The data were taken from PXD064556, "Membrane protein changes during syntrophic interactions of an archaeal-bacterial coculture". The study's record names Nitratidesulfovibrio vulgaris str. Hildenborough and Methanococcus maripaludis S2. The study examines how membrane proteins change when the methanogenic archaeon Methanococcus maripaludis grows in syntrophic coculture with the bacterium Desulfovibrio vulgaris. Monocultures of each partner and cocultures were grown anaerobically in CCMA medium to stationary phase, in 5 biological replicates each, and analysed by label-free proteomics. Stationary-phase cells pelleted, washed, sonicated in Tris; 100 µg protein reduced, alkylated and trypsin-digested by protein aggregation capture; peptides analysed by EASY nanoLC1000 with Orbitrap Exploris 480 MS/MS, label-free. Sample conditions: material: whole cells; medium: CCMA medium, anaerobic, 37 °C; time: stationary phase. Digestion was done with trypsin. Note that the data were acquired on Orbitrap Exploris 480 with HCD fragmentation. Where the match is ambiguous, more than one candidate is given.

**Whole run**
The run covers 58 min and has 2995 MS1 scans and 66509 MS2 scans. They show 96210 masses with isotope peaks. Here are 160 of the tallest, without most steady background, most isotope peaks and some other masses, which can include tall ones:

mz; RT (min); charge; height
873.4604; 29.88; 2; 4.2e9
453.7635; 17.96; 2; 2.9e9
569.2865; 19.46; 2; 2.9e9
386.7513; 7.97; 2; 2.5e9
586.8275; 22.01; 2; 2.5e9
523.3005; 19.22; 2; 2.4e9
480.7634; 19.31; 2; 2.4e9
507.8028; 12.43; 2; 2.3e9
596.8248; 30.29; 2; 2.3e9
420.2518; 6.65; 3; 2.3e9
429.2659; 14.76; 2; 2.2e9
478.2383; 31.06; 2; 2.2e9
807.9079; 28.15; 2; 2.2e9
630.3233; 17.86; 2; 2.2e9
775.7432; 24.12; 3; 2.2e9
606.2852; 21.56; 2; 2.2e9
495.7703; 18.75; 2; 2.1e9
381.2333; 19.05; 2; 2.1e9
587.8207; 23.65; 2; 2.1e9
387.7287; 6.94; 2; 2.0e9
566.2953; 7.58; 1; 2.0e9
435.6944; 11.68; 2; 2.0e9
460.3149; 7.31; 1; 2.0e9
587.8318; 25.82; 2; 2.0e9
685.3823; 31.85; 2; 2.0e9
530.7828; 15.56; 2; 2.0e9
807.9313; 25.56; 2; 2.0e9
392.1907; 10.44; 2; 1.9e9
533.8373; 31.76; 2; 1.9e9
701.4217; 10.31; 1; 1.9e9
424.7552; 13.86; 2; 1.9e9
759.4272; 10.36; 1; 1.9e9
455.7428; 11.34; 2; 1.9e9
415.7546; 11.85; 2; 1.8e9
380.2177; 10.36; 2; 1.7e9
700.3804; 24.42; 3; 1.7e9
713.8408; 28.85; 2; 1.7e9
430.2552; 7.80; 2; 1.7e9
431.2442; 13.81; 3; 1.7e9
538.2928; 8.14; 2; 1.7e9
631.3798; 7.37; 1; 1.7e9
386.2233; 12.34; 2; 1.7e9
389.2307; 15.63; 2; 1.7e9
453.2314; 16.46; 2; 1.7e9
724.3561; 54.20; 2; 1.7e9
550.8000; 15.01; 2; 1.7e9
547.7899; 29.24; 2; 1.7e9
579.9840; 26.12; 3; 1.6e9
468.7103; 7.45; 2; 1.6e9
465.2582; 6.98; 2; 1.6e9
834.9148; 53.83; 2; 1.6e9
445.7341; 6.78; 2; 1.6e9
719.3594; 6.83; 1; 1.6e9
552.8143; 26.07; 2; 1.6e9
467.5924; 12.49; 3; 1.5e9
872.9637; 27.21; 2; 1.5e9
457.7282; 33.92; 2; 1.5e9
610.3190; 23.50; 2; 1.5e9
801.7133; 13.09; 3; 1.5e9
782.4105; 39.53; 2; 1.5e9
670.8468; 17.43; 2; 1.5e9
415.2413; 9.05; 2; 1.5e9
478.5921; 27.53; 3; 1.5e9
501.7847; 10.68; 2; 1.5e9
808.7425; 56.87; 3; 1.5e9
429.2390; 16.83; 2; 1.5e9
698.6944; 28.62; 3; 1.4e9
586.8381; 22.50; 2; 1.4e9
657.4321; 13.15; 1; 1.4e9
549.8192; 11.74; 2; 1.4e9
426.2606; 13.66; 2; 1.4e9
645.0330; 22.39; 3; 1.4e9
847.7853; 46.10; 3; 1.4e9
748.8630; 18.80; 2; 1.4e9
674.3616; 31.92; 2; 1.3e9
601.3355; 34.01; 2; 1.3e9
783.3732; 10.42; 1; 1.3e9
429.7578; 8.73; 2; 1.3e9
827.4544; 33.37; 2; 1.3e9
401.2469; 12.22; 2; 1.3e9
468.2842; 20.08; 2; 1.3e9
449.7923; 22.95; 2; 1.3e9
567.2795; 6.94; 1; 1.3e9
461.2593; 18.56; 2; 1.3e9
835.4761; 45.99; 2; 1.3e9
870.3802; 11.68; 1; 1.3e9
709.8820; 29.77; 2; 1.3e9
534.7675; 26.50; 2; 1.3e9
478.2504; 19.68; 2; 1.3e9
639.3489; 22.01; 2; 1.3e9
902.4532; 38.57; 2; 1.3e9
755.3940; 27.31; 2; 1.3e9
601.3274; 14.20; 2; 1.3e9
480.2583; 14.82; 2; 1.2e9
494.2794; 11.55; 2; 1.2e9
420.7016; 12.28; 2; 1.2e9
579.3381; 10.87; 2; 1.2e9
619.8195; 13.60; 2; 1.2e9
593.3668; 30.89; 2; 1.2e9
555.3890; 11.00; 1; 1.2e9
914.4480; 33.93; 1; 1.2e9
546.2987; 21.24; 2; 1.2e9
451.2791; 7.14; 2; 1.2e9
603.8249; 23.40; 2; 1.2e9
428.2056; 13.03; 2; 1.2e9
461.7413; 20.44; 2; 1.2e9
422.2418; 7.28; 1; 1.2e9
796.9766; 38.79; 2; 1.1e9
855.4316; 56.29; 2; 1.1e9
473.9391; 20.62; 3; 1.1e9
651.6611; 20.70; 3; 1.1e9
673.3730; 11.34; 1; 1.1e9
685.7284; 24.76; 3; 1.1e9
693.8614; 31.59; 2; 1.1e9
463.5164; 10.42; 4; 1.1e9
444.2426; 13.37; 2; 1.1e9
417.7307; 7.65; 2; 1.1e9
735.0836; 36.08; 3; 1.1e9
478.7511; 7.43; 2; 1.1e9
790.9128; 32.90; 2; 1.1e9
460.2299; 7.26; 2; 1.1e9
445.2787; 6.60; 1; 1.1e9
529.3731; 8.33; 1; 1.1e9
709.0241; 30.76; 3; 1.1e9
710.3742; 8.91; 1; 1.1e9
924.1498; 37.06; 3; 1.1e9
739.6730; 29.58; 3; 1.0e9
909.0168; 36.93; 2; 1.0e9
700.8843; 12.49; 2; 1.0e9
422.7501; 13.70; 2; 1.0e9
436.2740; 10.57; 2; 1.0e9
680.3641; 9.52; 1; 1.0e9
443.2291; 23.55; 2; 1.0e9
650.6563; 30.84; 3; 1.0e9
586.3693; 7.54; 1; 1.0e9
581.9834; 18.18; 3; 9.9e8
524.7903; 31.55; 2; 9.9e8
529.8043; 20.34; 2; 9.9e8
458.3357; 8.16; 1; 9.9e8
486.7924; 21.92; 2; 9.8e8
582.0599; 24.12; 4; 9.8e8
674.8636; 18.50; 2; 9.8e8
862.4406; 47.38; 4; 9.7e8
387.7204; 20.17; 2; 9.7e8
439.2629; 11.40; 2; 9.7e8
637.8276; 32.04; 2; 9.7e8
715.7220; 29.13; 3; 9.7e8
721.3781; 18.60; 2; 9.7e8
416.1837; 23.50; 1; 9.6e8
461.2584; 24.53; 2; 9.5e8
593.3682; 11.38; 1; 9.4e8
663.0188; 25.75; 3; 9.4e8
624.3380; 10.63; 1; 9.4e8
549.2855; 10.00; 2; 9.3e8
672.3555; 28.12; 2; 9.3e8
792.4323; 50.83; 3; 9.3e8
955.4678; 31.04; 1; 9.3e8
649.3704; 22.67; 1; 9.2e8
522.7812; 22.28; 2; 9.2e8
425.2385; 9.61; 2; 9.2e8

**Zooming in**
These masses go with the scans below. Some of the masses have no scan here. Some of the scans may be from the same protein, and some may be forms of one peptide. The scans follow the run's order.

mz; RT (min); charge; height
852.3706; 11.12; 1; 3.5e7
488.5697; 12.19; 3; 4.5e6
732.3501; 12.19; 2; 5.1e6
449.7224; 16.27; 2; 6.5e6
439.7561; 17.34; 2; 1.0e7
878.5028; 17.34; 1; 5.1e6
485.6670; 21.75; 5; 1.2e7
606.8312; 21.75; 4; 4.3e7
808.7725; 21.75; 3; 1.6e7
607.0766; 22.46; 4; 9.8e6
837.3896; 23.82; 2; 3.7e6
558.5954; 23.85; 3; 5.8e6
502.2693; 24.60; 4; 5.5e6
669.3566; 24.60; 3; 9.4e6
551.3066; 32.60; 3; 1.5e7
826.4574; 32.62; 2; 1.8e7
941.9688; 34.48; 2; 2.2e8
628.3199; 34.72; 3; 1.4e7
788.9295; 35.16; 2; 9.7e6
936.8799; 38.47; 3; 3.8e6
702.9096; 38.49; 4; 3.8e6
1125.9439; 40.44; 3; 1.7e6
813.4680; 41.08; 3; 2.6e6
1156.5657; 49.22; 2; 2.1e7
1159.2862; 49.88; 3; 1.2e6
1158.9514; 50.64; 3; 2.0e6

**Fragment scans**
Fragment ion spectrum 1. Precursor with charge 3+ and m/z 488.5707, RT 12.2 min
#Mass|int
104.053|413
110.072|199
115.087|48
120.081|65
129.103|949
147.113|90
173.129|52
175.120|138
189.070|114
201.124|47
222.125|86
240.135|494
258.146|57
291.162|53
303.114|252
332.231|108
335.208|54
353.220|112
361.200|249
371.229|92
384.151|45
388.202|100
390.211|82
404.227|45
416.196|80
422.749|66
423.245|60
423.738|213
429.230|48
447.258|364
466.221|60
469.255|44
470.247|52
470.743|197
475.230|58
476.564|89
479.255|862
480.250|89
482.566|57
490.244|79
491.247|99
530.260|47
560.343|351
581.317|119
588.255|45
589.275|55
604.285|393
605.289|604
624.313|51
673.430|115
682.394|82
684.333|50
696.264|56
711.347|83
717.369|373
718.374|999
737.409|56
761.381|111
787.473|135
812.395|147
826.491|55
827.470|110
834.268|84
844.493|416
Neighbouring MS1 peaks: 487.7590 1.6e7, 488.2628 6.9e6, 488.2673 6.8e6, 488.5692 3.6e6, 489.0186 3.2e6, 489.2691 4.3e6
Ions assigned:
- imm. H, 110.072
- imm. F, 120.081
- y1, 175.120
- b4-H2O, 384.151
- y3, 390.211
- y8-H2O^2, 466.221
- y8^2, 475.230
- parent-H2O^3, 482.566
- y5, 624.313
- y6, 711.347
- y7, 812.395
Candidate: QSADLHTSSFSQR
P(correct): 0.90
Source protein: Aminotransferase (Subgroup I) (MMP0096, Q6M122, Methanococcus maripaludis)
Further peaks fit a co-eluting peptide: EKINEWR [z=2] - b2 258.146, y2 361.200, b3 371.229, y3 490.244, y4 604.285, y5 717.369

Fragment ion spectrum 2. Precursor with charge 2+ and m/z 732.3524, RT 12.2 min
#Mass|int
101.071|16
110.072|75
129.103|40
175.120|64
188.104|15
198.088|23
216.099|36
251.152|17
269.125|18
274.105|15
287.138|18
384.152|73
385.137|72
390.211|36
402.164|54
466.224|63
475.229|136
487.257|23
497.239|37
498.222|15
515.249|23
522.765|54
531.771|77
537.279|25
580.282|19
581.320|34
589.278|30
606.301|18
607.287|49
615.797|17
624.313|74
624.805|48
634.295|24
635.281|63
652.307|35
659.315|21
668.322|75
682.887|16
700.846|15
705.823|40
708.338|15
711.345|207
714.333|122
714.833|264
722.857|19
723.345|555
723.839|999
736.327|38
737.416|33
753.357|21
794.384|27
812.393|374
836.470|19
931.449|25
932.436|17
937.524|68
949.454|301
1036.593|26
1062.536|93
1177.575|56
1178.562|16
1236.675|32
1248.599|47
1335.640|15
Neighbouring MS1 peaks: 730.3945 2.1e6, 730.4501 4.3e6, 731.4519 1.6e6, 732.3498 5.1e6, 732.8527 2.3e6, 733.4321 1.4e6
Same neutral mass as scan 1, in a different charge state and at about the same time. Shared peaks include scan 1's y1, y3, y5, y6, y7 and y8^2.
Ions assigned:
- a1, 101.071
- imm. H, 110.072
- y1, 175.120
- a2, 188.104
- b2-H2O, 198.088
- b2, 216.099
- internal LH, 251.152
- b3-H2O, 269.125
- internal SAD, 274.105
- b3, 287.138
- b4-H2O, 384.152
- b4-NH3, 385.137
- y3, 390.211
- b4, 402.164
- y8-H2O^2, 466.224
- y8^2, 475.229
- a5, 487.257
- b5-H2O, 497.239
- b5-NH3, 498.222
- b5, 515.249
- y9-H2O^2, 522.765
- y9^2, 531.771
- y4, 537.279
- y10-H2O^2, 580.282
- y5-H2O, 606.301
- y5-NH3, 607.287
- y11-H2O^2, 615.797
- y5, 624.313
- y11^2, 624.805
- b6-H2O, 634.295
- b6-NH3, 635.281
- b6, 652.307
- y12-H2O^2, 659.315
- y12^2, 668.322
- y6, 711.345
- parent-H2O^2, 723.345
- parent-NH3^2, 723.839
- b7-NH3, 736.327
- b7, 753.357
- y7-H2O, 794.384
- y7, 812.393
- y8-H2O, 931.449
- y8, 949.454
- y9, 1062.536
- y10, 1177.575
- y11, 1248.599
- y12, 1335.640
Candidate: QSADLHTSSFSQR
P(correct): 0.99
Source protein: Aminotransferase (Subgroup I) (MMP0096, Q6M122, Methanococcus maripaludis)

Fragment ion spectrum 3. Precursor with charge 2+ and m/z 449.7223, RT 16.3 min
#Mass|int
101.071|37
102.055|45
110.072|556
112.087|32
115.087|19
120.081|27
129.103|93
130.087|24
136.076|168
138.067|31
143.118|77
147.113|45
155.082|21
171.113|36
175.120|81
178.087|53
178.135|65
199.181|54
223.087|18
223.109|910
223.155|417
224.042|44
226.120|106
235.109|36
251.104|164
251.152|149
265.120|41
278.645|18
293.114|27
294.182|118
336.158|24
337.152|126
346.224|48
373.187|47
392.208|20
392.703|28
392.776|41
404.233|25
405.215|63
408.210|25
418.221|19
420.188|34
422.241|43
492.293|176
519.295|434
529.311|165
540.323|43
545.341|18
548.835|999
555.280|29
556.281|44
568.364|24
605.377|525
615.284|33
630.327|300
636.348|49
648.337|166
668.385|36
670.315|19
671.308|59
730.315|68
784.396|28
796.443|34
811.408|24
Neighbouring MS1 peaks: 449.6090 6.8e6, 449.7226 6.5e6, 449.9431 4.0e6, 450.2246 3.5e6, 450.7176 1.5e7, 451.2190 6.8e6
Ions assigned:
- imm. Q, 101.071
- imm. E, 102.055
- imm. F, 120.081
- y1-H2O, 129.103
- y1-NH3, 130.087
- imm. Y, 136.076
- y1, 147.113
- a2, 223.109
- b2, 251.104
- y2, 294.182
- internal PQF, 373.187
- y3-H2O, 404.233
- y3-NH3, 405.215
- y3, 422.241
- y4, 519.295
- y5-H2O, 630.327
- y5, 648.337
- y6, 811.408
Candidate: SYEPQFK
P(correct): 0.99
Source protein: Aminotransferase (Subgroup I) (MMP0096, Q6M122, Methanococcus maripaludis)

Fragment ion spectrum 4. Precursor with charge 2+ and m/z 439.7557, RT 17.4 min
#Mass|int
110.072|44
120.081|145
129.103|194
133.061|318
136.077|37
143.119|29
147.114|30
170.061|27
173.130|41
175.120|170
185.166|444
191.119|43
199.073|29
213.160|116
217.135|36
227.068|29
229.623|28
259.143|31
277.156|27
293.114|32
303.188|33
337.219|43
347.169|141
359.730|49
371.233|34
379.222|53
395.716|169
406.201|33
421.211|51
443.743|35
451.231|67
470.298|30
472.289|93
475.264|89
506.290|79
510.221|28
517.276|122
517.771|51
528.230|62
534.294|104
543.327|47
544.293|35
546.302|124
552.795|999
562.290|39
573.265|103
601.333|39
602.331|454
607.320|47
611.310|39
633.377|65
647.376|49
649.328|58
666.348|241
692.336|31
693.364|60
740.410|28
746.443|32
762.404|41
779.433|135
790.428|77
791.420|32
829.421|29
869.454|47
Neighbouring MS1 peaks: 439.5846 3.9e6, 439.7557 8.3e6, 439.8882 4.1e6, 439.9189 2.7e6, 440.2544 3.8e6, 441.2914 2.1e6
Ions assigned:
- y1, 133.061
- imm. Y, 136.077
- a2, 185.166
- b2, 213.160
- internal LKE, 371.233
- internal EYL, 406.201
- internal KEY, 421.211
- b4, 470.298
- internal LKEY, 534.294
- y5, 666.348
- b6, 746.443
- y6-NH3, 762.404
- y6, 779.433
Candidate: VLKEYLN
P(correct): 0.95
Source protein: Aminotransferase (Subgroup I) (MMP0096, Q6M122, Methanococcus maripaludis)

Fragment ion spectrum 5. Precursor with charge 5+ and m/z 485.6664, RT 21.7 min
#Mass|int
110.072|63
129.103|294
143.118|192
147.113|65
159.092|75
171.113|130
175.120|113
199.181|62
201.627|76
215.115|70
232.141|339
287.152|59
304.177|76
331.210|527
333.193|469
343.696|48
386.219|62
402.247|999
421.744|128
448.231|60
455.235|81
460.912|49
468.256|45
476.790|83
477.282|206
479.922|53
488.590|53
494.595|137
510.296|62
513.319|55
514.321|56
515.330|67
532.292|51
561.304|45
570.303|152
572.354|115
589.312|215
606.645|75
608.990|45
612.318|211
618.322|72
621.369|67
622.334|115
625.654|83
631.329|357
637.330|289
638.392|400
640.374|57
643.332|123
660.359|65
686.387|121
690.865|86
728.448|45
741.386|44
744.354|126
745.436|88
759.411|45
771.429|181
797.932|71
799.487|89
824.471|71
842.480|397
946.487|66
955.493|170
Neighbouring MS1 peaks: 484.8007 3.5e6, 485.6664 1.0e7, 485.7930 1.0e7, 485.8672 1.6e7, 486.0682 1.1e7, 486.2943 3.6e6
Ions assigned:
- imm. H, 110.072
- internal GL-CO, 143.118
- internal GL, 171.113
- y1, 175.120
- y4^2, 201.627
- y2-NH3, 215.115
- y2, 232.141
- b2-NH3, 287.152
- b2, 304.177
- y3, 331.210
- b8^2, 386.219
- y4, 402.247
- b13^3, 460.912
- internal PAGGGK, 468.256
- b14^3, 494.595
- y5, 515.330
- b15^3, 532.292
- b16^3, 570.303
- y6, 572.354
- b17^3, 589.312
- b18^3, 618.322
- b12^2, 622.334
- b19^3, 637.330
- b7, 643.332
- b13^2, 690.865
- b14^2, 741.386
- b8, 771.429
- b15^2, 797.932
- b19-H2O^2, 946.487
- b19^2, 955.493
Candidate: FRPAGGGKPEFVHTLNGSGLAVGR
P(correct): 0.99
Source protein: Serine--tRNA ligase (serS, Q72FH6, Nitratidesulfovibrio vulgaris)
Further peaks fit a co-eluting peptide: KPLAIDWK [z=2] - y1 147.113, y2 333.193, y4 561.304, b6 638.392, b7 824.471, y7 842.480

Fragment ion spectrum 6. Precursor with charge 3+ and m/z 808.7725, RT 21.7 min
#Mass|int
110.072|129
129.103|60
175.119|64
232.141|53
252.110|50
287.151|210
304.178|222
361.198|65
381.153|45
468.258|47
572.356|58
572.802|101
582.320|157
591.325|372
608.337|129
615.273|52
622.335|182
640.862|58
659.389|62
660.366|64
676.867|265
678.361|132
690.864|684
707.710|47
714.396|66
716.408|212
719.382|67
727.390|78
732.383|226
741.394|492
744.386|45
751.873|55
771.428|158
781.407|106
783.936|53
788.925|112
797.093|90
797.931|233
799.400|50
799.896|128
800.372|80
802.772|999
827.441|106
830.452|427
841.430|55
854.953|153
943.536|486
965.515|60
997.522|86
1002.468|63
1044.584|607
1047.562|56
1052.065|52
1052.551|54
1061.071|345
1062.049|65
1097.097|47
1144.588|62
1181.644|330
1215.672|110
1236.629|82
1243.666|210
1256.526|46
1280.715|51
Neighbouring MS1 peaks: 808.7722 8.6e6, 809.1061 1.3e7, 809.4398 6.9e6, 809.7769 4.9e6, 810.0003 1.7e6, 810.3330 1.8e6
The same neutral mass as scan 5, at another charge and at about the same time. The peaks in common include scan 5's b8, b12^2, b13^2, b14^2, b15^2, y1, y2 and y6.
Ions assigned:
- imm. H, 110.072
- y1, 175.119
- y2, 232.141
- b2-NH3, 287.151
- b2, 304.178
- internal PAGGGK, 468.258
- y6, 572.356
- b11^2, 572.802
- y12-H2O^2, 582.320
- y12^2, 591.325
- b12^2, 622.335
- y13^2, 640.862
- y7, 659.389
- b13^2, 690.864
- y22^3, 707.710
- y14^2, 714.396
- y8, 716.408
- b14-H2O^2, 732.383
- b14^2, 741.394
- b8, 771.428
- b15-H2O^2, 788.925
- b15^2, 797.931
- parent-H2O^3, 802.772
- y16^2, 827.441
- y9, 830.452
- b16^2, 854.953
- y10, 943.536
- b10, 997.522
- y11, 1044.584
- b21^2, 1047.562
- y22-H2O^2, 1052.065
- y22-NH3^2, 1052.551
- y22^2, 1061.071
- b22^2, 1097.097
- b11, 1144.588
- y12, 1181.644
- a12, 1215.672
- b12, 1243.666
- y13, 1280.715
Candidate: FRPAGGGKPEFVHTLNGSGLAVGR
P(correct): 0.99
Source protein: Serine--tRNA ligase (serS, Q72FH6, Nitratidesulfovibrio vulgaris)
Further peaks fit a co-eluting peptide: GGHEGDVTGEVSFVAR [z=2] - b3 252.110, b4 381.153, y9 965.515, y12 1236.629

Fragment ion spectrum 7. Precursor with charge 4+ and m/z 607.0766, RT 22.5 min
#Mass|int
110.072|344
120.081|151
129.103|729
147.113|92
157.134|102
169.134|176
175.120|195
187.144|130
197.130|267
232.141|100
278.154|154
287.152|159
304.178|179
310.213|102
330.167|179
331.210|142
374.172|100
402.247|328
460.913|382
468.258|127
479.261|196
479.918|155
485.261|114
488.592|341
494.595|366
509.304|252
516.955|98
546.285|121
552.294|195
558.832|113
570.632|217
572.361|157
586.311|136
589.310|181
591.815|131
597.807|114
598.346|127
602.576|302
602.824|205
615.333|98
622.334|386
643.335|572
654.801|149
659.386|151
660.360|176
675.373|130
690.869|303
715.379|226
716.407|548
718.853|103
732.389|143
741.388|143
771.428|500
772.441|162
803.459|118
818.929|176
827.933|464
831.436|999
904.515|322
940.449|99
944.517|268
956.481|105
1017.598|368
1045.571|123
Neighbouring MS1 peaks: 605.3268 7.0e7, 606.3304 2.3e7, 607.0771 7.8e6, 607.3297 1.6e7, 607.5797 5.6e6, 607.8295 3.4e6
Against scan 6, the neutral mass is about 0.98 Da heavier. The peaks in common include scan 6's b8, b12^2, b13^2, b14^2, y1, y2, y7 and y8. Moved by the same mass, divided by the ion's charge: that scan's y9 to 831.436, y10 to 944.517, y11 to 1045.571, y12^2 to 591.815, y16^2 to 827.933.
Ions assigned:
- imm. H, 110.072
- imm. F, 120.081
- y1, 175.120
- y2, 232.141
- b2-NH3, 287.152
- b2, 304.178
- internal TLN(deam), 330.167
- y3, 331.210
- internal PEF, 374.172
- y4, 402.247
- b13^3, 460.913
- internal PAGGGK, 468.258
- b14^3, 494.595
- y16^3, 552.294
- b16^3, 570.632
- b6, 586.311
- y12^2, 591.815
- parent-H2O^4, 602.576
- parent-NH3^4, 602.824
- b12^2, 622.334
- b7, 643.335
- y7, 659.386
- b13^2, 690.869
- y8, 716.407
- b14-H2O^2, 732.389
- b14^2, 741.388
- b8, 771.428
- y16-H2O^2, 818.929
- y16^2, 827.933
- y9, 831.436
- y10, 944.517
- y11, 1045.571
Candidate: FRPAGGGKPEFVHTLN(deam)GSGLAVGR
P(correct): 0.99
Source protein: Serine--tRNA ligase (serS, Q72FH6, Nitratidesulfovibrio vulgaris)

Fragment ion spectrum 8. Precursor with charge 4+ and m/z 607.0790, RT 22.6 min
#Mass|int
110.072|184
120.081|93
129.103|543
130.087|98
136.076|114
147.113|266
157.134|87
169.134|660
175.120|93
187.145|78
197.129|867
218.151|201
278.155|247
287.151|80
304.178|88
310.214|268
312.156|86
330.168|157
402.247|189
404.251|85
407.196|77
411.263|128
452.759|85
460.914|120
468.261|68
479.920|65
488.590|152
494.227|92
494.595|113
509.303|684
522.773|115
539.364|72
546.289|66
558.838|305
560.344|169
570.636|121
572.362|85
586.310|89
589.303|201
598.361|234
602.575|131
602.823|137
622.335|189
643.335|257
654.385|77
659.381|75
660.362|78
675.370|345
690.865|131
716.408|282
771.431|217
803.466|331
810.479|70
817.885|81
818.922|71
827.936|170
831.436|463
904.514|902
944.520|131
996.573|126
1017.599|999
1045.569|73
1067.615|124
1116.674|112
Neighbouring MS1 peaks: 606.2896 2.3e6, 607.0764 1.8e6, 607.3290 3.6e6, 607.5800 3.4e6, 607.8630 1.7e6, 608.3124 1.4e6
Same precursor as scan 7 and at about the same time. Recurring here: scan 7's y1, y4, y7, y8, y9, y10, y11 and y16^2.
Ions assigned:
- imm. H, 110.072
- imm. F, 120.081
- y1, 175.120
- b2-NH3, 287.151
- b2, 304.178
- internal TLN(deam)-H2O, 312.156
- internal TLN(deam), 330.168
- y4, 402.247
- b13^3, 460.914
- internal PAGGGK, 468.261
- b14^3, 494.595
- b16^3, 570.636
- b6, 586.310
- parent-H2O^4, 602.575
- parent-NH3^4, 602.823
- b12^2, 622.335
- b7, 643.335
- y7, 659.381
- b13^2, 690.865
- y8, 716.408
- b8, 771.431
- y16-H2O^2, 818.922
- y16^2, 827.936
- y9, 831.436
- y10, 944.520
- y11, 1045.569
Candidate: FRPAGGGKPEFVHTLN(deam)GSGLAVGR
P(correct): 0.99
Source protein: Serine--tRNA ligase (serS, Q72FH6, Nitratidesulfovibrio vulgaris)

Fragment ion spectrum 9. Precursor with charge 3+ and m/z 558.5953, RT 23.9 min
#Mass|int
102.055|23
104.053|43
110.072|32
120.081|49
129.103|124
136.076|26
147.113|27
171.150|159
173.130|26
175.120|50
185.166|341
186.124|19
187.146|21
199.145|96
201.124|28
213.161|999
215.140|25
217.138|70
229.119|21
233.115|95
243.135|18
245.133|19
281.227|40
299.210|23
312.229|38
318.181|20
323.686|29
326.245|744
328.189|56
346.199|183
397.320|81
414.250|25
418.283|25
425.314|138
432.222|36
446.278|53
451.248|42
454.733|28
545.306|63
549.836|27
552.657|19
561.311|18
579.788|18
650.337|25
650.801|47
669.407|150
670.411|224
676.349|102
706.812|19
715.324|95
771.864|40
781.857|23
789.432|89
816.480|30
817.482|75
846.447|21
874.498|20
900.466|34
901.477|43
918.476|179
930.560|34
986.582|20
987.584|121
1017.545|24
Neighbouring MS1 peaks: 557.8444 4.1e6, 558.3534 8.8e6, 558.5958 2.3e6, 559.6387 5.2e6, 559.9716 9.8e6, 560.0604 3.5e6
Ions assigned:
- imm. E, 102.055
- imm. M, 104.053
- imm. F, 120.081
- imm. Y, 136.076
- y1, 175.120
- a2, 217.138
- b2, 245.133
- y5^2, 323.686
- y7^2, 454.733
- y10^2, 650.801
- b11^2, 706.812
- y11^2, 715.324
- y12^2, 771.864
Candidate: MLENYDFDERVSR
P(correct): 0.90
Source protein: Aminotransferase (Subgroup I) (MMP0096, Q6M122, Methanococcus maripaludis)
Further peaks fit a co-eluting peptide: KGLFPAVGAVR [z=2] - b2 186.124, b3 299.210, b4 446.278, y7 669.407, y8 816.480, y10 986.582

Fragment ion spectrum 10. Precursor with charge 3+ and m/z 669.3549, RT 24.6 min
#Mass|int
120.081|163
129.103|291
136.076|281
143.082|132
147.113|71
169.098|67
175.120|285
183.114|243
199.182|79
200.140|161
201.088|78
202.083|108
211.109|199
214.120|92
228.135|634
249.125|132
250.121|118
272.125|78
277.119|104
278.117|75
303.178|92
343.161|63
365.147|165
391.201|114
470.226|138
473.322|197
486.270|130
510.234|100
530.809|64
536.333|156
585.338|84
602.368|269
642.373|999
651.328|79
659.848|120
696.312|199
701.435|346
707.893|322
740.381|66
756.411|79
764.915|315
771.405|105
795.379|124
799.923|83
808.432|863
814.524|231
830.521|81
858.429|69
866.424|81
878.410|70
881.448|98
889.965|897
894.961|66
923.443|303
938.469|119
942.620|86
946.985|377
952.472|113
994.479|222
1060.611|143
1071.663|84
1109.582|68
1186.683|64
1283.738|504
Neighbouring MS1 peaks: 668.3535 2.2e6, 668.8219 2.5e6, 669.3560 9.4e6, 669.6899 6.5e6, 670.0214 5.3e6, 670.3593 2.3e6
Ions assigned:
- imm. Y, 136.076
- y1, 175.120
- a2, 200.140
- internal SN, 202.083
- b2-NH3, 211.109
- b2, 228.135
- internal NY-CO, 250.121
- internal NY, 278.117
- internal NYS, 365.147
- b3, 391.201
- internal PDEK, 470.226
- y4, 473.322
- y9^2, 536.333
- y5-NH3, 585.338
- y5, 602.368
- y11^2, 642.373
- y6, 701.435
- y12^2, 707.893
- y13^2, 764.915
- y14-NH3^2, 799.923
- y14^2, 808.432
- y7, 814.524
- y15-NH3^2, 881.448
- y15^2, 889.965
- y16-NH3^2, 938.469
- y8, 942.620
- y16^2, 946.985
- y9, 1071.663
- y10, 1186.683
- y11, 1283.738
Candidate: LNYSNMPDEKIVEGIKR
P(correct): 0.99
Source protein: Aminotransferase (Subgroup I) (MMP0096, Q6M122, Methanococcus maripaludis)

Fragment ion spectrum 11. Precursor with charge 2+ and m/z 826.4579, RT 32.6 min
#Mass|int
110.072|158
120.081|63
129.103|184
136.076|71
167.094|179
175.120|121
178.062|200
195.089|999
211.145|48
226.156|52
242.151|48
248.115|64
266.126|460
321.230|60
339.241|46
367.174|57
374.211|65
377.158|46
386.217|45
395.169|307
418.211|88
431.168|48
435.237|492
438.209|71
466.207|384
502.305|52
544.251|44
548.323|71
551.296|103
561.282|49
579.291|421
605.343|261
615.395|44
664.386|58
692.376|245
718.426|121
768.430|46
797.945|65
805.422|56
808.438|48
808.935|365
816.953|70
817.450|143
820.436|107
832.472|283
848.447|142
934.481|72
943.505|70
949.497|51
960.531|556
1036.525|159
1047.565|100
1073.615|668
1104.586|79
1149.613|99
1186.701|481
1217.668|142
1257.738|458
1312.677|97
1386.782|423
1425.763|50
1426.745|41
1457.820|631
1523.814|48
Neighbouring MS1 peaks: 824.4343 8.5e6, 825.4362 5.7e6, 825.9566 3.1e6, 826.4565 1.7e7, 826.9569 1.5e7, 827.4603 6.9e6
Ions assigned:
- imm. H, 110.072
- imm. Y, 136.076
- a2, 167.094
- y1, 175.120
- b2, 195.089
- internal LP, 211.145
- internal LQ, 242.151
- b3-H2O, 248.115
- b3, 266.126
- a4, 367.174
- internal LPY, 374.211
- b4-H2O, 377.158
- b4, 395.169
- y3-NH3, 418.211
- y3, 435.237
- a5, 438.209
- b5, 466.207
- y4, 548.323
- a6, 551.296
- b6-H2O, 561.282
- b6, 579.291
- y5, 605.343
- b7, 692.376
- y6, 718.426
- y14^2, 797.945
- parent-H2O^2, 817.450
- b8, 820.436
- y7, 832.472
- b9, 934.481
- y8-NH3, 943.505
- y8, 960.531
- b10, 1047.565
- y9, 1073.615
- b11, 1104.586
- y10, 1186.701
- b12, 1217.668
- y11, 1257.738
- y12, 1386.782
- y13, 1457.820
Candidate: GHAEALLQNLGLPYR
P(correct): 0.99
Source protein: Serine--tRNA ligase (serS, Q72FH6, Nitratidesulfovibrio vulgaris)

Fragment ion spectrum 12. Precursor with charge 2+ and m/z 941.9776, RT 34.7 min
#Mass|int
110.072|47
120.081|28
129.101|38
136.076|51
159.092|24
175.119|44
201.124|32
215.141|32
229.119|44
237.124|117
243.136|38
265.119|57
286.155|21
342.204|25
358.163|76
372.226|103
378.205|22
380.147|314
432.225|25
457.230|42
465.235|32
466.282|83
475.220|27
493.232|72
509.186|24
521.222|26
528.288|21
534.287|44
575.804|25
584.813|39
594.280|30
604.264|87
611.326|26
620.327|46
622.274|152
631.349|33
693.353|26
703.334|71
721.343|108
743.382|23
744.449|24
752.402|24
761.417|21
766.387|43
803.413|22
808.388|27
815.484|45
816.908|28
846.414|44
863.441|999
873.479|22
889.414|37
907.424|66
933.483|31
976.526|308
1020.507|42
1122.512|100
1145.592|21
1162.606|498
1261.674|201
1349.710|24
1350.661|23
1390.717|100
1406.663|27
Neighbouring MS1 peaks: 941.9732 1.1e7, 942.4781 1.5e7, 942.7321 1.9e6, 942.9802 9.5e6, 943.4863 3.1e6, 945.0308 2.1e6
Ions assigned:
- imm. Y, 136.076
- imm. W, 159.092
- y1, 175.119
- internal DL-CO, 201.124
- internal DL, 229.119
- a2, 237.124
- internal LE, 243.136
- b2, 265.119
- internal VW, 286.155
- internal LEV, 342.204
- internal DLE, 358.163
- b3, 380.147
- y7^2, 432.225
- internal DLEV, 457.230
- a4, 465.235
- y3, 466.282
- b4-H2O, 475.220
- b4, 493.232
- internal LEVW, 528.288
- a5, 594.280
- b5-H2O, 604.264
- b5, 622.274
- a6, 693.353
- b6-H2O, 703.334
- b6, 721.343
- y12^2, 752.402
- y6, 766.387
- y7-NH3, 846.414
- y7, 863.441
- b7-H2O, 889.414
- b7, 907.424
- y8, 976.526
- b8, 1020.507
- y9, 1162.606
- y10, 1261.674
- y11, 1390.717
Candidate: TYDLEVWLPGQDKYR
P(correct): 0.99
Source protein: Serine--tRNA ligase (serS, Q72FH6, Nitratidesulfovibrio vulgaris)
Further peaks fit a co-eluting peptide: TLYVGNLPFSASEDDVR [z=2] - b2 215.141, b3 378.205, b7 761.417, y10 1122.512, y13 1406.663

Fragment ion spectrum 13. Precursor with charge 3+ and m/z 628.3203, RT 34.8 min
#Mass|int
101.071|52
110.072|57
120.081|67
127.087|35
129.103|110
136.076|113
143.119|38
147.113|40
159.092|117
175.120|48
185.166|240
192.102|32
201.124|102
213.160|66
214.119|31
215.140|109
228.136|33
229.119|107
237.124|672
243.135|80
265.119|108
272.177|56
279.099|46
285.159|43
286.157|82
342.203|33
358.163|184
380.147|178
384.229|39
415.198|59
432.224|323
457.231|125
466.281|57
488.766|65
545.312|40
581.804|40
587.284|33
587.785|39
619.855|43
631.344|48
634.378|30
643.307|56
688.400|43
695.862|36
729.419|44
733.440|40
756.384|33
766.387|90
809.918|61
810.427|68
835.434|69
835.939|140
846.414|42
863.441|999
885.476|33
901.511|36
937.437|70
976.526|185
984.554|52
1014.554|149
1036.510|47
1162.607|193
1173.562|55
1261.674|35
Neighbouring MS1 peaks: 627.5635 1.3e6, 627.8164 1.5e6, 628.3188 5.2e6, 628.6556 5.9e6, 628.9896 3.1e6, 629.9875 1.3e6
Same neutral mass as scan 12, in a different charge state and at about the same time. Recurring here: that scan's y1, y3, y6, y7, y7^2, y8, y9 and y10.
Ions assigned:
- imm. Q, 101.071
- imm. Y, 136.076
- imm. W, 159.092
- y1, 175.120
- internal DL-CO, 201.124
- internal LE-CO, 215.140
- internal DL, 229.119
- a2, 237.124
- internal LE, 243.135
- b2, 265.119
- internal YD, 279.099
- internal VW, 286.157
- internal LEV, 342.203
- internal DLE, 358.163
- b3, 380.147
- internal EVW, 415.198
- y7^2, 432.224
- internal DLEV, 457.231
- y3, 466.281
- y8^2, 488.766
- y9^2, 581.804
- y10^2, 631.344
- y11^2, 695.862
- y6, 766.387
- y13^2, 809.918
- y7-NH3, 846.414
- y7, 863.441
- y8, 976.526
- y9, 1162.607
- y10, 1261.674
Candidate: TYDLEVWLPGQDKYR
P(correct): 0.99
Source protein: Serine--tRNA ligase (serS, Q72FH6, Nitratidesulfovibrio vulgaris)

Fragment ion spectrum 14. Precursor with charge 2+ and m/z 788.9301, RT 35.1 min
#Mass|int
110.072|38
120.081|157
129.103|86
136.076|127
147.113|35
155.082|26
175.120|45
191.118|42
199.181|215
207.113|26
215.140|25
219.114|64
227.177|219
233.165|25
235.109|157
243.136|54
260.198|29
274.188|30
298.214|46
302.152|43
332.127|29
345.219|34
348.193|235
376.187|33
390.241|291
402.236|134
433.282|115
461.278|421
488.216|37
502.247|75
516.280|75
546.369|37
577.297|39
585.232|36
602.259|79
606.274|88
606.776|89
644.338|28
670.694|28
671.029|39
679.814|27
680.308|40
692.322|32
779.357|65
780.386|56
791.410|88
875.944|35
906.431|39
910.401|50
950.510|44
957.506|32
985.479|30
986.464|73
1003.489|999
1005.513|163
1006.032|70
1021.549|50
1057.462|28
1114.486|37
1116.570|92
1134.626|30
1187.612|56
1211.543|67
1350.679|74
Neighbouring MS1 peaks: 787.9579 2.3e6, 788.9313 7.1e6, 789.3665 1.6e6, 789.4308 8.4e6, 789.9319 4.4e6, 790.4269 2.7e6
Ions assigned:
- imm. F, 120.081
- y1-H2O, 129.103
- imm. Y, 136.076
- y1, 147.113
- a2, 199.181
- internal YA-CO, 207.113
- b2, 227.177
- internal YA, 235.109
- internal IYA, 348.193
- b3, 390.241
- y4, 402.236
- a4, 433.282
- b4, 461.278
- internal PDFQ, 488.216
- y9^2, 502.247
- y5, 516.280
- internal PDFQN, 602.259
- y6, 644.338
- y7, 791.410
- y8, 906.431
- y9-H2O, 985.479
- y9-NH3, 986.464
- y9, 1003.489
- y10, 1116.570
- y11, 1187.612
- y12, 1350.679
Candidate: LIYAIPDFQNPTGK
P(correct): 0.99
Source protein: Aminotransferase (Subgroup I) (MMP0096, Q6M122, Methanococcus maripaludis)

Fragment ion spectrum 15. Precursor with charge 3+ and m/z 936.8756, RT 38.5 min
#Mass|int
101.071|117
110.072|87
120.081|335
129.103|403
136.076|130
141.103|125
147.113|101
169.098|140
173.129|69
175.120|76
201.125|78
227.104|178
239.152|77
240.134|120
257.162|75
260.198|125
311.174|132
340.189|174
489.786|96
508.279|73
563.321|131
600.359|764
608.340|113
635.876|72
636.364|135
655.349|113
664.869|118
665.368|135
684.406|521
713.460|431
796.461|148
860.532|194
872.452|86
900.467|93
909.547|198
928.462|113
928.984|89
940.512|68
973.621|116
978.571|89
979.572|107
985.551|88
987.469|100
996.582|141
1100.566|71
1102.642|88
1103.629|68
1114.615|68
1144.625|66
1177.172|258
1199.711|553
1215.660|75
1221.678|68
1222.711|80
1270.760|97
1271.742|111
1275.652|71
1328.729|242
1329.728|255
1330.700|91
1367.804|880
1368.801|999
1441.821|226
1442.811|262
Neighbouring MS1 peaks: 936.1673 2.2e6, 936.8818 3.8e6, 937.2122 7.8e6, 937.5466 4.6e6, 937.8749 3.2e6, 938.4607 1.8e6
Ions assigned:
- imm. Q, 101.071
- imm. F, 120.081
- y1-H2O, 129.103
- internal PA-CO, 141.103
- y1, 147.113
- internal PA, 169.098
- a2, 173.129
- b2, 201.125
- internal PE, 227.104
- internal QK, 257.162
- y2, 260.198
- b3-H2O, 311.174
- internal PEI, 340.189
- b9-H2O^2, 489.786
- internal PAPEL, 508.279
- b10-H2O^2, 563.321
- y10^2, 600.359
- y11^2, 635.876
- b12^2, 636.364
- internal PAPELF, 655.349
- b13^2, 664.869
- b6-H2O, 665.368
- y12^2, 684.406
- y6, 713.460
- b7, 796.461
- y7, 860.532
- b8, 909.547
- y8, 973.621
- b9-H2O, 978.571
- b9-H2O 13C, 979.572
- b9, 996.582
- y10, 1199.711
- y11, 1270.760
- b13, 1328.729
- b13 13C, 1329.728
- y12, 1367.804
- y12 13C, 1368.801
- b14, 1441.821
Candidate: VTQKPEIISFAGGLPAPELFPVKEIK
P(correct): 0.99
Source protein: Aminotransferase (Subgroup I) (MMP0096, Q6M122, Methanococcus maripaludis)

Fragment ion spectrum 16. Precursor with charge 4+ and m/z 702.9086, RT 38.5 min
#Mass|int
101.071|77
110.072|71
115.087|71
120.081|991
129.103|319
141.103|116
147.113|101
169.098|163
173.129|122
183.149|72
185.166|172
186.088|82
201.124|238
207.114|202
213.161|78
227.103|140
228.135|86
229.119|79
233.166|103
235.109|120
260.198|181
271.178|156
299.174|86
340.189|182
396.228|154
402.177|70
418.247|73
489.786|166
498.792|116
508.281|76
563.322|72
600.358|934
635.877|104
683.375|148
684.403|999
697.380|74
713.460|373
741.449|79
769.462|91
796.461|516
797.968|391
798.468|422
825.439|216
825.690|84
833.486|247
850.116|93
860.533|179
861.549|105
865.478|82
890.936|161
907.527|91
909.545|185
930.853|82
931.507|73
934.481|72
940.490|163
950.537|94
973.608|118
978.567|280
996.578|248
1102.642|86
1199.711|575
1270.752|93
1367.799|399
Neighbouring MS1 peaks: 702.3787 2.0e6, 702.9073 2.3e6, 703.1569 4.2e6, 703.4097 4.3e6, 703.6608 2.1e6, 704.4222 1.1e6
The same neutral mass as scan 15, at another charge and at about the same time. The peaks in common include scan 15's y7, y8, y10, y10^2, y11, y11^2, y12 and y12^2.
Ions assigned:
- imm. Q, 101.071
- imm. F, 120.081
- y1-H2O, 129.103
- internal PA-CO, 141.103
- y1, 147.113
- internal PA, 169.098
- a2, 173.129
- internal AGG, 186.088
- b2, 201.124
- internal SF-CO, 207.114
- internal PE, 227.103
- internal GGL, 228.135
- internal SF, 235.109
- y2, 260.198
- internal AGGL, 299.174
- internal PEI, 340.189
- b9-H2O^2, 489.786
- b9^2, 498.792
- internal PAPEL, 508.281
- b10-H2O^2, 563.322
- y10^2, 600.358
- y11^2, 635.877
- b6, 683.375
- y12^2, 684.403
- y6, 713.460
- y14^2, 769.462
- b7, 796.461
- y15^2, 797.968
- y15^2 13C, 798.468
- y16^2, 833.486
- y7, 860.533
- b8, 909.545
- y18^2, 950.537
- y8, 973.608
- b9-H2O, 978.567
- b9, 996.578
- y10, 1199.711
- y11, 1270.752
- y12, 1367.799
Candidate: VTQKPEIISFAGGLPAPELFPVKEIK
P(correct): 0.99
Source protein: Aminotransferase (Subgroup I) (MMP0096, Q6M122, Methanococcus maripaludis)

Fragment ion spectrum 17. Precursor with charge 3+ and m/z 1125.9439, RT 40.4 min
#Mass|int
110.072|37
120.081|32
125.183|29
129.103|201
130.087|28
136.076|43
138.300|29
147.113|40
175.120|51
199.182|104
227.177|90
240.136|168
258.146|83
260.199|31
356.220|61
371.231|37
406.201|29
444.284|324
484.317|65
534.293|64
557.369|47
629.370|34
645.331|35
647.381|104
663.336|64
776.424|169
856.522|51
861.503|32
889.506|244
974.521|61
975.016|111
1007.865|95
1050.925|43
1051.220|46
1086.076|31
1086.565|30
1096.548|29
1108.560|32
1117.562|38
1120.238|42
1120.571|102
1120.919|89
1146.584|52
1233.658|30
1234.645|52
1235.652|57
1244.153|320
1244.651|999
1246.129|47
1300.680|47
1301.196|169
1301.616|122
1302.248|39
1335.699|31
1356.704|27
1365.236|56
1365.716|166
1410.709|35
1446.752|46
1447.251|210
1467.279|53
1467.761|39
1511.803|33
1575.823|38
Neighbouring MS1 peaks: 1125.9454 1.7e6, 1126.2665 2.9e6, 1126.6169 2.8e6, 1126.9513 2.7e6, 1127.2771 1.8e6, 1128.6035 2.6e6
Ions assigned:
- imm. F, 120.081
- y1-H2O, 129.103
- y1-NH3, 130.087
- imm. Y, 136.076
- y1, 147.113
- a2, 199.182
- b2, 227.177
- y2, 260.199
- b3, 356.220
- internal IEK, 371.231
- internal YEI, 406.201
- y4, 444.284
- b4, 484.317
- internal IEKY, 534.293
- y5, 557.369
- b5-H2O, 629.370
- b5, 647.381
- b6, 776.424
- y8, 856.522
- b7, 889.506
- y17^2, 974.521
- y17^2 13C, 975.016
- y19^2, 1096.548
- y22-NH3^2, 1235.652
- y22^2, 1244.153
- y23^2, 1300.680
- y24-NH3^2, 1356.704
- y25^2, 1446.752
Candidate: IIEKYEIPVVEDNPYGELRFDGEILPSLK
P(correct): 0.90
Source protein: Aminotransferase (Subgroup I) (MMP0096, Q6M122, Methanococcus maripaludis)

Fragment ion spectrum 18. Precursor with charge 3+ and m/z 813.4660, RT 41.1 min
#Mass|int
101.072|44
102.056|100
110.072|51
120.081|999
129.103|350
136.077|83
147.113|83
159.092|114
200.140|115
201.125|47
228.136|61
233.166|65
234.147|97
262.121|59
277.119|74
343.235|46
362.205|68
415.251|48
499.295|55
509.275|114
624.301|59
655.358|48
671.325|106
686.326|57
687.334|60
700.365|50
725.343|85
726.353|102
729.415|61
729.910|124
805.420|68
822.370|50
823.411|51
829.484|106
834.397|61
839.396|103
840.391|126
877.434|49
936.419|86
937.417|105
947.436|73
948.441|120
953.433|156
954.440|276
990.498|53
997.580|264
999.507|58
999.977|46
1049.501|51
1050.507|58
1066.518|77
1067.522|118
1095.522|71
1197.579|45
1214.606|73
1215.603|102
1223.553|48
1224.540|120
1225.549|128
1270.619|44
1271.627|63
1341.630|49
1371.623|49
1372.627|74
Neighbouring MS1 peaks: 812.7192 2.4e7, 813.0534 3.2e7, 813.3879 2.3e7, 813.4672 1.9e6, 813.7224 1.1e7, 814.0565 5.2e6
Against scan 15, this peptide measures about 370.23 Da lighter. Shared peaks include that scan's b2 and y1. Shifted by that mass, divided by the ion's charge: that scan's y6 to 343.235 (y3 here), y10 to 829.484 (y7 here), y10^2 to 415.251 (y7^2 here), y12 to 997.580 (y9 here), y12^2 to 499.295 (y9^2 here).
Ions assigned:
- imm. Q, 101.072
- imm. E, 102.056
- imm. F, 120.081
- y1-H2O, 129.103
- y1, 147.113
- b2, 201.125
- internal GGL, 228.136
- y3, 343.235
- y7^2, 415.251
- y9^2, 499.295
- y7, 829.484
- y9, 997.580
Candidate: VTQKPEIISFAGGLPAPELFPVK
P(correct): 0.60
Runners-up: something unlisted (0.40)
Source protein: Aminotransferase (Subgroup I) (MMP0096, Q6M122, Methanococcus maripaludis), if the peptide is right
Further peaks fit a co-eluting peptide: AKGQWDFNFEFLNNTDFQSK [z=3] - b2 200.140, y2 234.147, y3 362.205, y4 509.275, y5 624.301, y7 839.396, y9 1066.518, b10 1223.553

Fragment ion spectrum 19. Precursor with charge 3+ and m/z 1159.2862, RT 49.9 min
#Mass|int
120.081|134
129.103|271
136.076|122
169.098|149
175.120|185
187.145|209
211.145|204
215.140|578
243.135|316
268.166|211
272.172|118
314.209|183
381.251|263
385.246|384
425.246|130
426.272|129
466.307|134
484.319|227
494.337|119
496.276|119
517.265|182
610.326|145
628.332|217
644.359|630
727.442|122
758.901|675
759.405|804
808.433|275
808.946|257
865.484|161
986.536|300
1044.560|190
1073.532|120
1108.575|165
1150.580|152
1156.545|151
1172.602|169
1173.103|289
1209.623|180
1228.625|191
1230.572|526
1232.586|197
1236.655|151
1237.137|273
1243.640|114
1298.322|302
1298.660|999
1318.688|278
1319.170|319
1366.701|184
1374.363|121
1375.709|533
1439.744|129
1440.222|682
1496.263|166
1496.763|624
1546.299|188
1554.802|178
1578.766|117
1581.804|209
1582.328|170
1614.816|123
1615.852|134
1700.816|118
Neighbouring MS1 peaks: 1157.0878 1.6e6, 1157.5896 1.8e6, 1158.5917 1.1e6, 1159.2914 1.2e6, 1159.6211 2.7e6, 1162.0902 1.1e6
Ions assigned:
- imm. Y, 136.076
- y1, 175.120
- a2, 187.145
- b2, 215.140
- b3, 314.209
- b4, 385.246
- b5-H2O, 466.307
- b5, 484.319
- y13^2, 758.901
- y13^2 13C, 759.405
- y14^2, 808.433
- y18^2, 986.536
- y20^2, 1108.575
- y21^2, 1172.602
- y21^2 13C, 1173.103
- y22^2, 1236.655
- b11-NH3, 1243.640
- y24-H2O^2, 1366.701
- y24^2, 1375.709
- y25^2, 1440.222
- y26^2, 1496.763
- y27^2, 1546.299
- y28^2, 1581.804
- y14, 1615.852
Candidate: TLVAVLEN(deam)YQQEDGSVIVPEVLRPYMGGLER
P(correct): 0.35
Runners-up: TLVAVLENYQQ(deam)EDGSVIVPEVLRPYMGGLER (0.30); TLVAVLENYQ(deam)QEDGSVIVPEVLRPYMGGLER (0.25)
Source protein: Serine--tRNA ligase (serS, Q72FH6, Nitratidesulfovibrio vulgaris)

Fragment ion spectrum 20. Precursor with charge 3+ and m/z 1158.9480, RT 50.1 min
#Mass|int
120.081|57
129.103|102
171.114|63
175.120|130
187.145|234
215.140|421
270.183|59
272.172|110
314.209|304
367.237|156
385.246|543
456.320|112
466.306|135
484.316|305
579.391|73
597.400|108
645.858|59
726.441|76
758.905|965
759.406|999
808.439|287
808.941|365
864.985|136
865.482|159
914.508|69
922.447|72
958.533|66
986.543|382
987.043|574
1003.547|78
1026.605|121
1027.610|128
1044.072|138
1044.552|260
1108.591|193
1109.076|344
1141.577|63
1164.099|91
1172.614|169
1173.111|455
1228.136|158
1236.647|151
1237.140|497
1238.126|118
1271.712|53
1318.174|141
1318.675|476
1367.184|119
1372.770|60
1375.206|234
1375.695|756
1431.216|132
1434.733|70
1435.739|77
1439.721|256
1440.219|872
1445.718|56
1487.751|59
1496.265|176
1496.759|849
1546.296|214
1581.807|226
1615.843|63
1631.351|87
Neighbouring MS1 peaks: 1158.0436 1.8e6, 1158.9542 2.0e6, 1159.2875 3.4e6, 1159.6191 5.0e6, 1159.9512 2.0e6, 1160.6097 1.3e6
Ions assigned:
- internal VA, 171.114
- y1, 175.120
- a2, 187.145
- b2, 215.140
- internal VAV, 270.183
- b3, 314.209
- b4-H2O, 367.237
- b4, 385.246
- a5, 456.320
- b5-H2O, 466.306
- b5, 484.316
- b6-H2O, 579.391
- b6, 597.400
- y11^2, 645.858
- b7, 726.441
- y13^2, 758.905
- y13^2 13C, 759.406
- y14^2, 808.439
- y14^2 13C, 808.941
- y15^2, 864.985
- y15^2 13C, 865.482
- y16^2, 914.508
- y8, 922.447
- y18^2, 986.543
- y18^2 13C, 987.043
- b9, 1003.547
- y19^2, 1044.072
- y20^2, 1108.591
- y21-NH3^2, 1164.099
- y21^2, 1172.614
- y21^2 13C, 1173.111
- y22-NH3^2, 1228.136
- y22^2, 1236.647
- y23^2, 1318.174
- y24^2, 1375.206
- y25-NH3^2, 1431.216
- y25^2, 1439.721
- y26-NH3^2, 1487.751
- y26^2, 1496.265
- y14, 1615.843
Candidate: TLVAVLENYQQEDGSVIVPEVLRPYMGGLER
P(correct): 0.99
Source protein: Serine--tRNA ligase (serS, Q72FH6, Nitratidesulfovibrio vulgaris)

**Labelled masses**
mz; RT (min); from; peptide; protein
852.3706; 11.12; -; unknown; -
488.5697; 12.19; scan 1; QSADLHTSSFSQR; Aminotransferase (Subgroup I) (Q6M122)
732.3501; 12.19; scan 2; QSADLHTSSFSQR; Aminotransferase (Subgroup I) (Q6M122)
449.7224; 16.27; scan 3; SYEPQFK; Aminotransferase (Subgroup I) (Q6M122)
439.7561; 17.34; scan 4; VLKEYLN; Aminotransferase (Subgroup I) (Q6M122)
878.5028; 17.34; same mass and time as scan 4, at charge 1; VLKEYLN; Aminotransferase (Subgroup I) (Q6M122)
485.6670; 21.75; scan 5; FRPAGGGKPEFVHTLNGSGLAVGR; serS
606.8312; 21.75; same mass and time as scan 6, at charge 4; FRPAGGGKPEFVHTLNGSGLAVGR; serS
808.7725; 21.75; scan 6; FRPAGGGKPEFVHTLNGSGLAVGR; serS
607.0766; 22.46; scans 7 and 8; FRPAGGGKPEFVHTLN(deam)GSGLAVGR; serS
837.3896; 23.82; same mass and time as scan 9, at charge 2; MLENYDFDERVSR; Aminotransferase (Subgroup I) (Q6M122)
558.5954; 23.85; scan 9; MLENYDFDERVSR; Aminotransferase (Subgroup I) (Q6M122)
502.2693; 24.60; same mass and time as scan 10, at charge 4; LNYSNMPDEKIVEGIKR; Aminotransferase (Subgroup I) (Q6M122)
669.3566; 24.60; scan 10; LNYSNMPDEKIVEGIKR; Aminotransferase (Subgroup I) (Q6M122)
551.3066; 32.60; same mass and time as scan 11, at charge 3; GHAEALLQNLGLPYR; serS
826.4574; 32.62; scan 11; GHAEALLQNLGLPYR; serS
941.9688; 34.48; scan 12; TYDLEVWLPGQDKYR; serS
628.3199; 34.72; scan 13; TYDLEVWLPGQDKYR; serS
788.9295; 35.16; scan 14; LIYAIPDFQNPTGK; Aminotransferase (Subgroup I) (Q6M122)
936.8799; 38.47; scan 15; VTQKPEIISFAGGLPAPELFPVKEIK; Aminotransferase (Subgroup I) (Q6M122)
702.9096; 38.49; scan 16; VTQKPEIISFAGGLPAPELFPVKEIK; Aminotransferase (Subgroup I) (Q6M122)
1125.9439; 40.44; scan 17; IIEKYEIPVVEDNPYGELRFDGEILPSLK; Aminotransferase (Subgroup I) (Q6M122)
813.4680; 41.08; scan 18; VTQKPEIISFAGGLPAPELFPVK (uncertain); Aminotransferase (Subgroup I) (Q6M122), if the peptide is right
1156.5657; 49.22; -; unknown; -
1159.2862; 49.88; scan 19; TLVAVLEN(deam)YQQEDGSVIVPEVLRPYMGGLER (uncertain); serS
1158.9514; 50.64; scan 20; TLVAVLENYQQEDGSVIVPEVLRPYMGGLER; serS

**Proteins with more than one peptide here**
- Scans 1, 2, 3, 4, 9, 10, 14, 15, 16 and 17: 8 peptides of Aminotransferase (Subgroup I) (MMP0096, Q6M122, Methanococcus maripaludis). These scans cover residues 23-48, 135-141, 167-180, 193-221, 263-275, 280-292, 369-385 and 389-395 of its 395 residues. Scan 18 may belong here too.
- Scans 5, 6, 7, 8, 11, 12, 13, 19 and 20: 4 peptides of Serine--tRNA ligase (serS, Q72FH6, Nitratidesulfovibrio vulgaris). These scans cover residues 303-317, 333-347 and 367-421 of its 424 residues.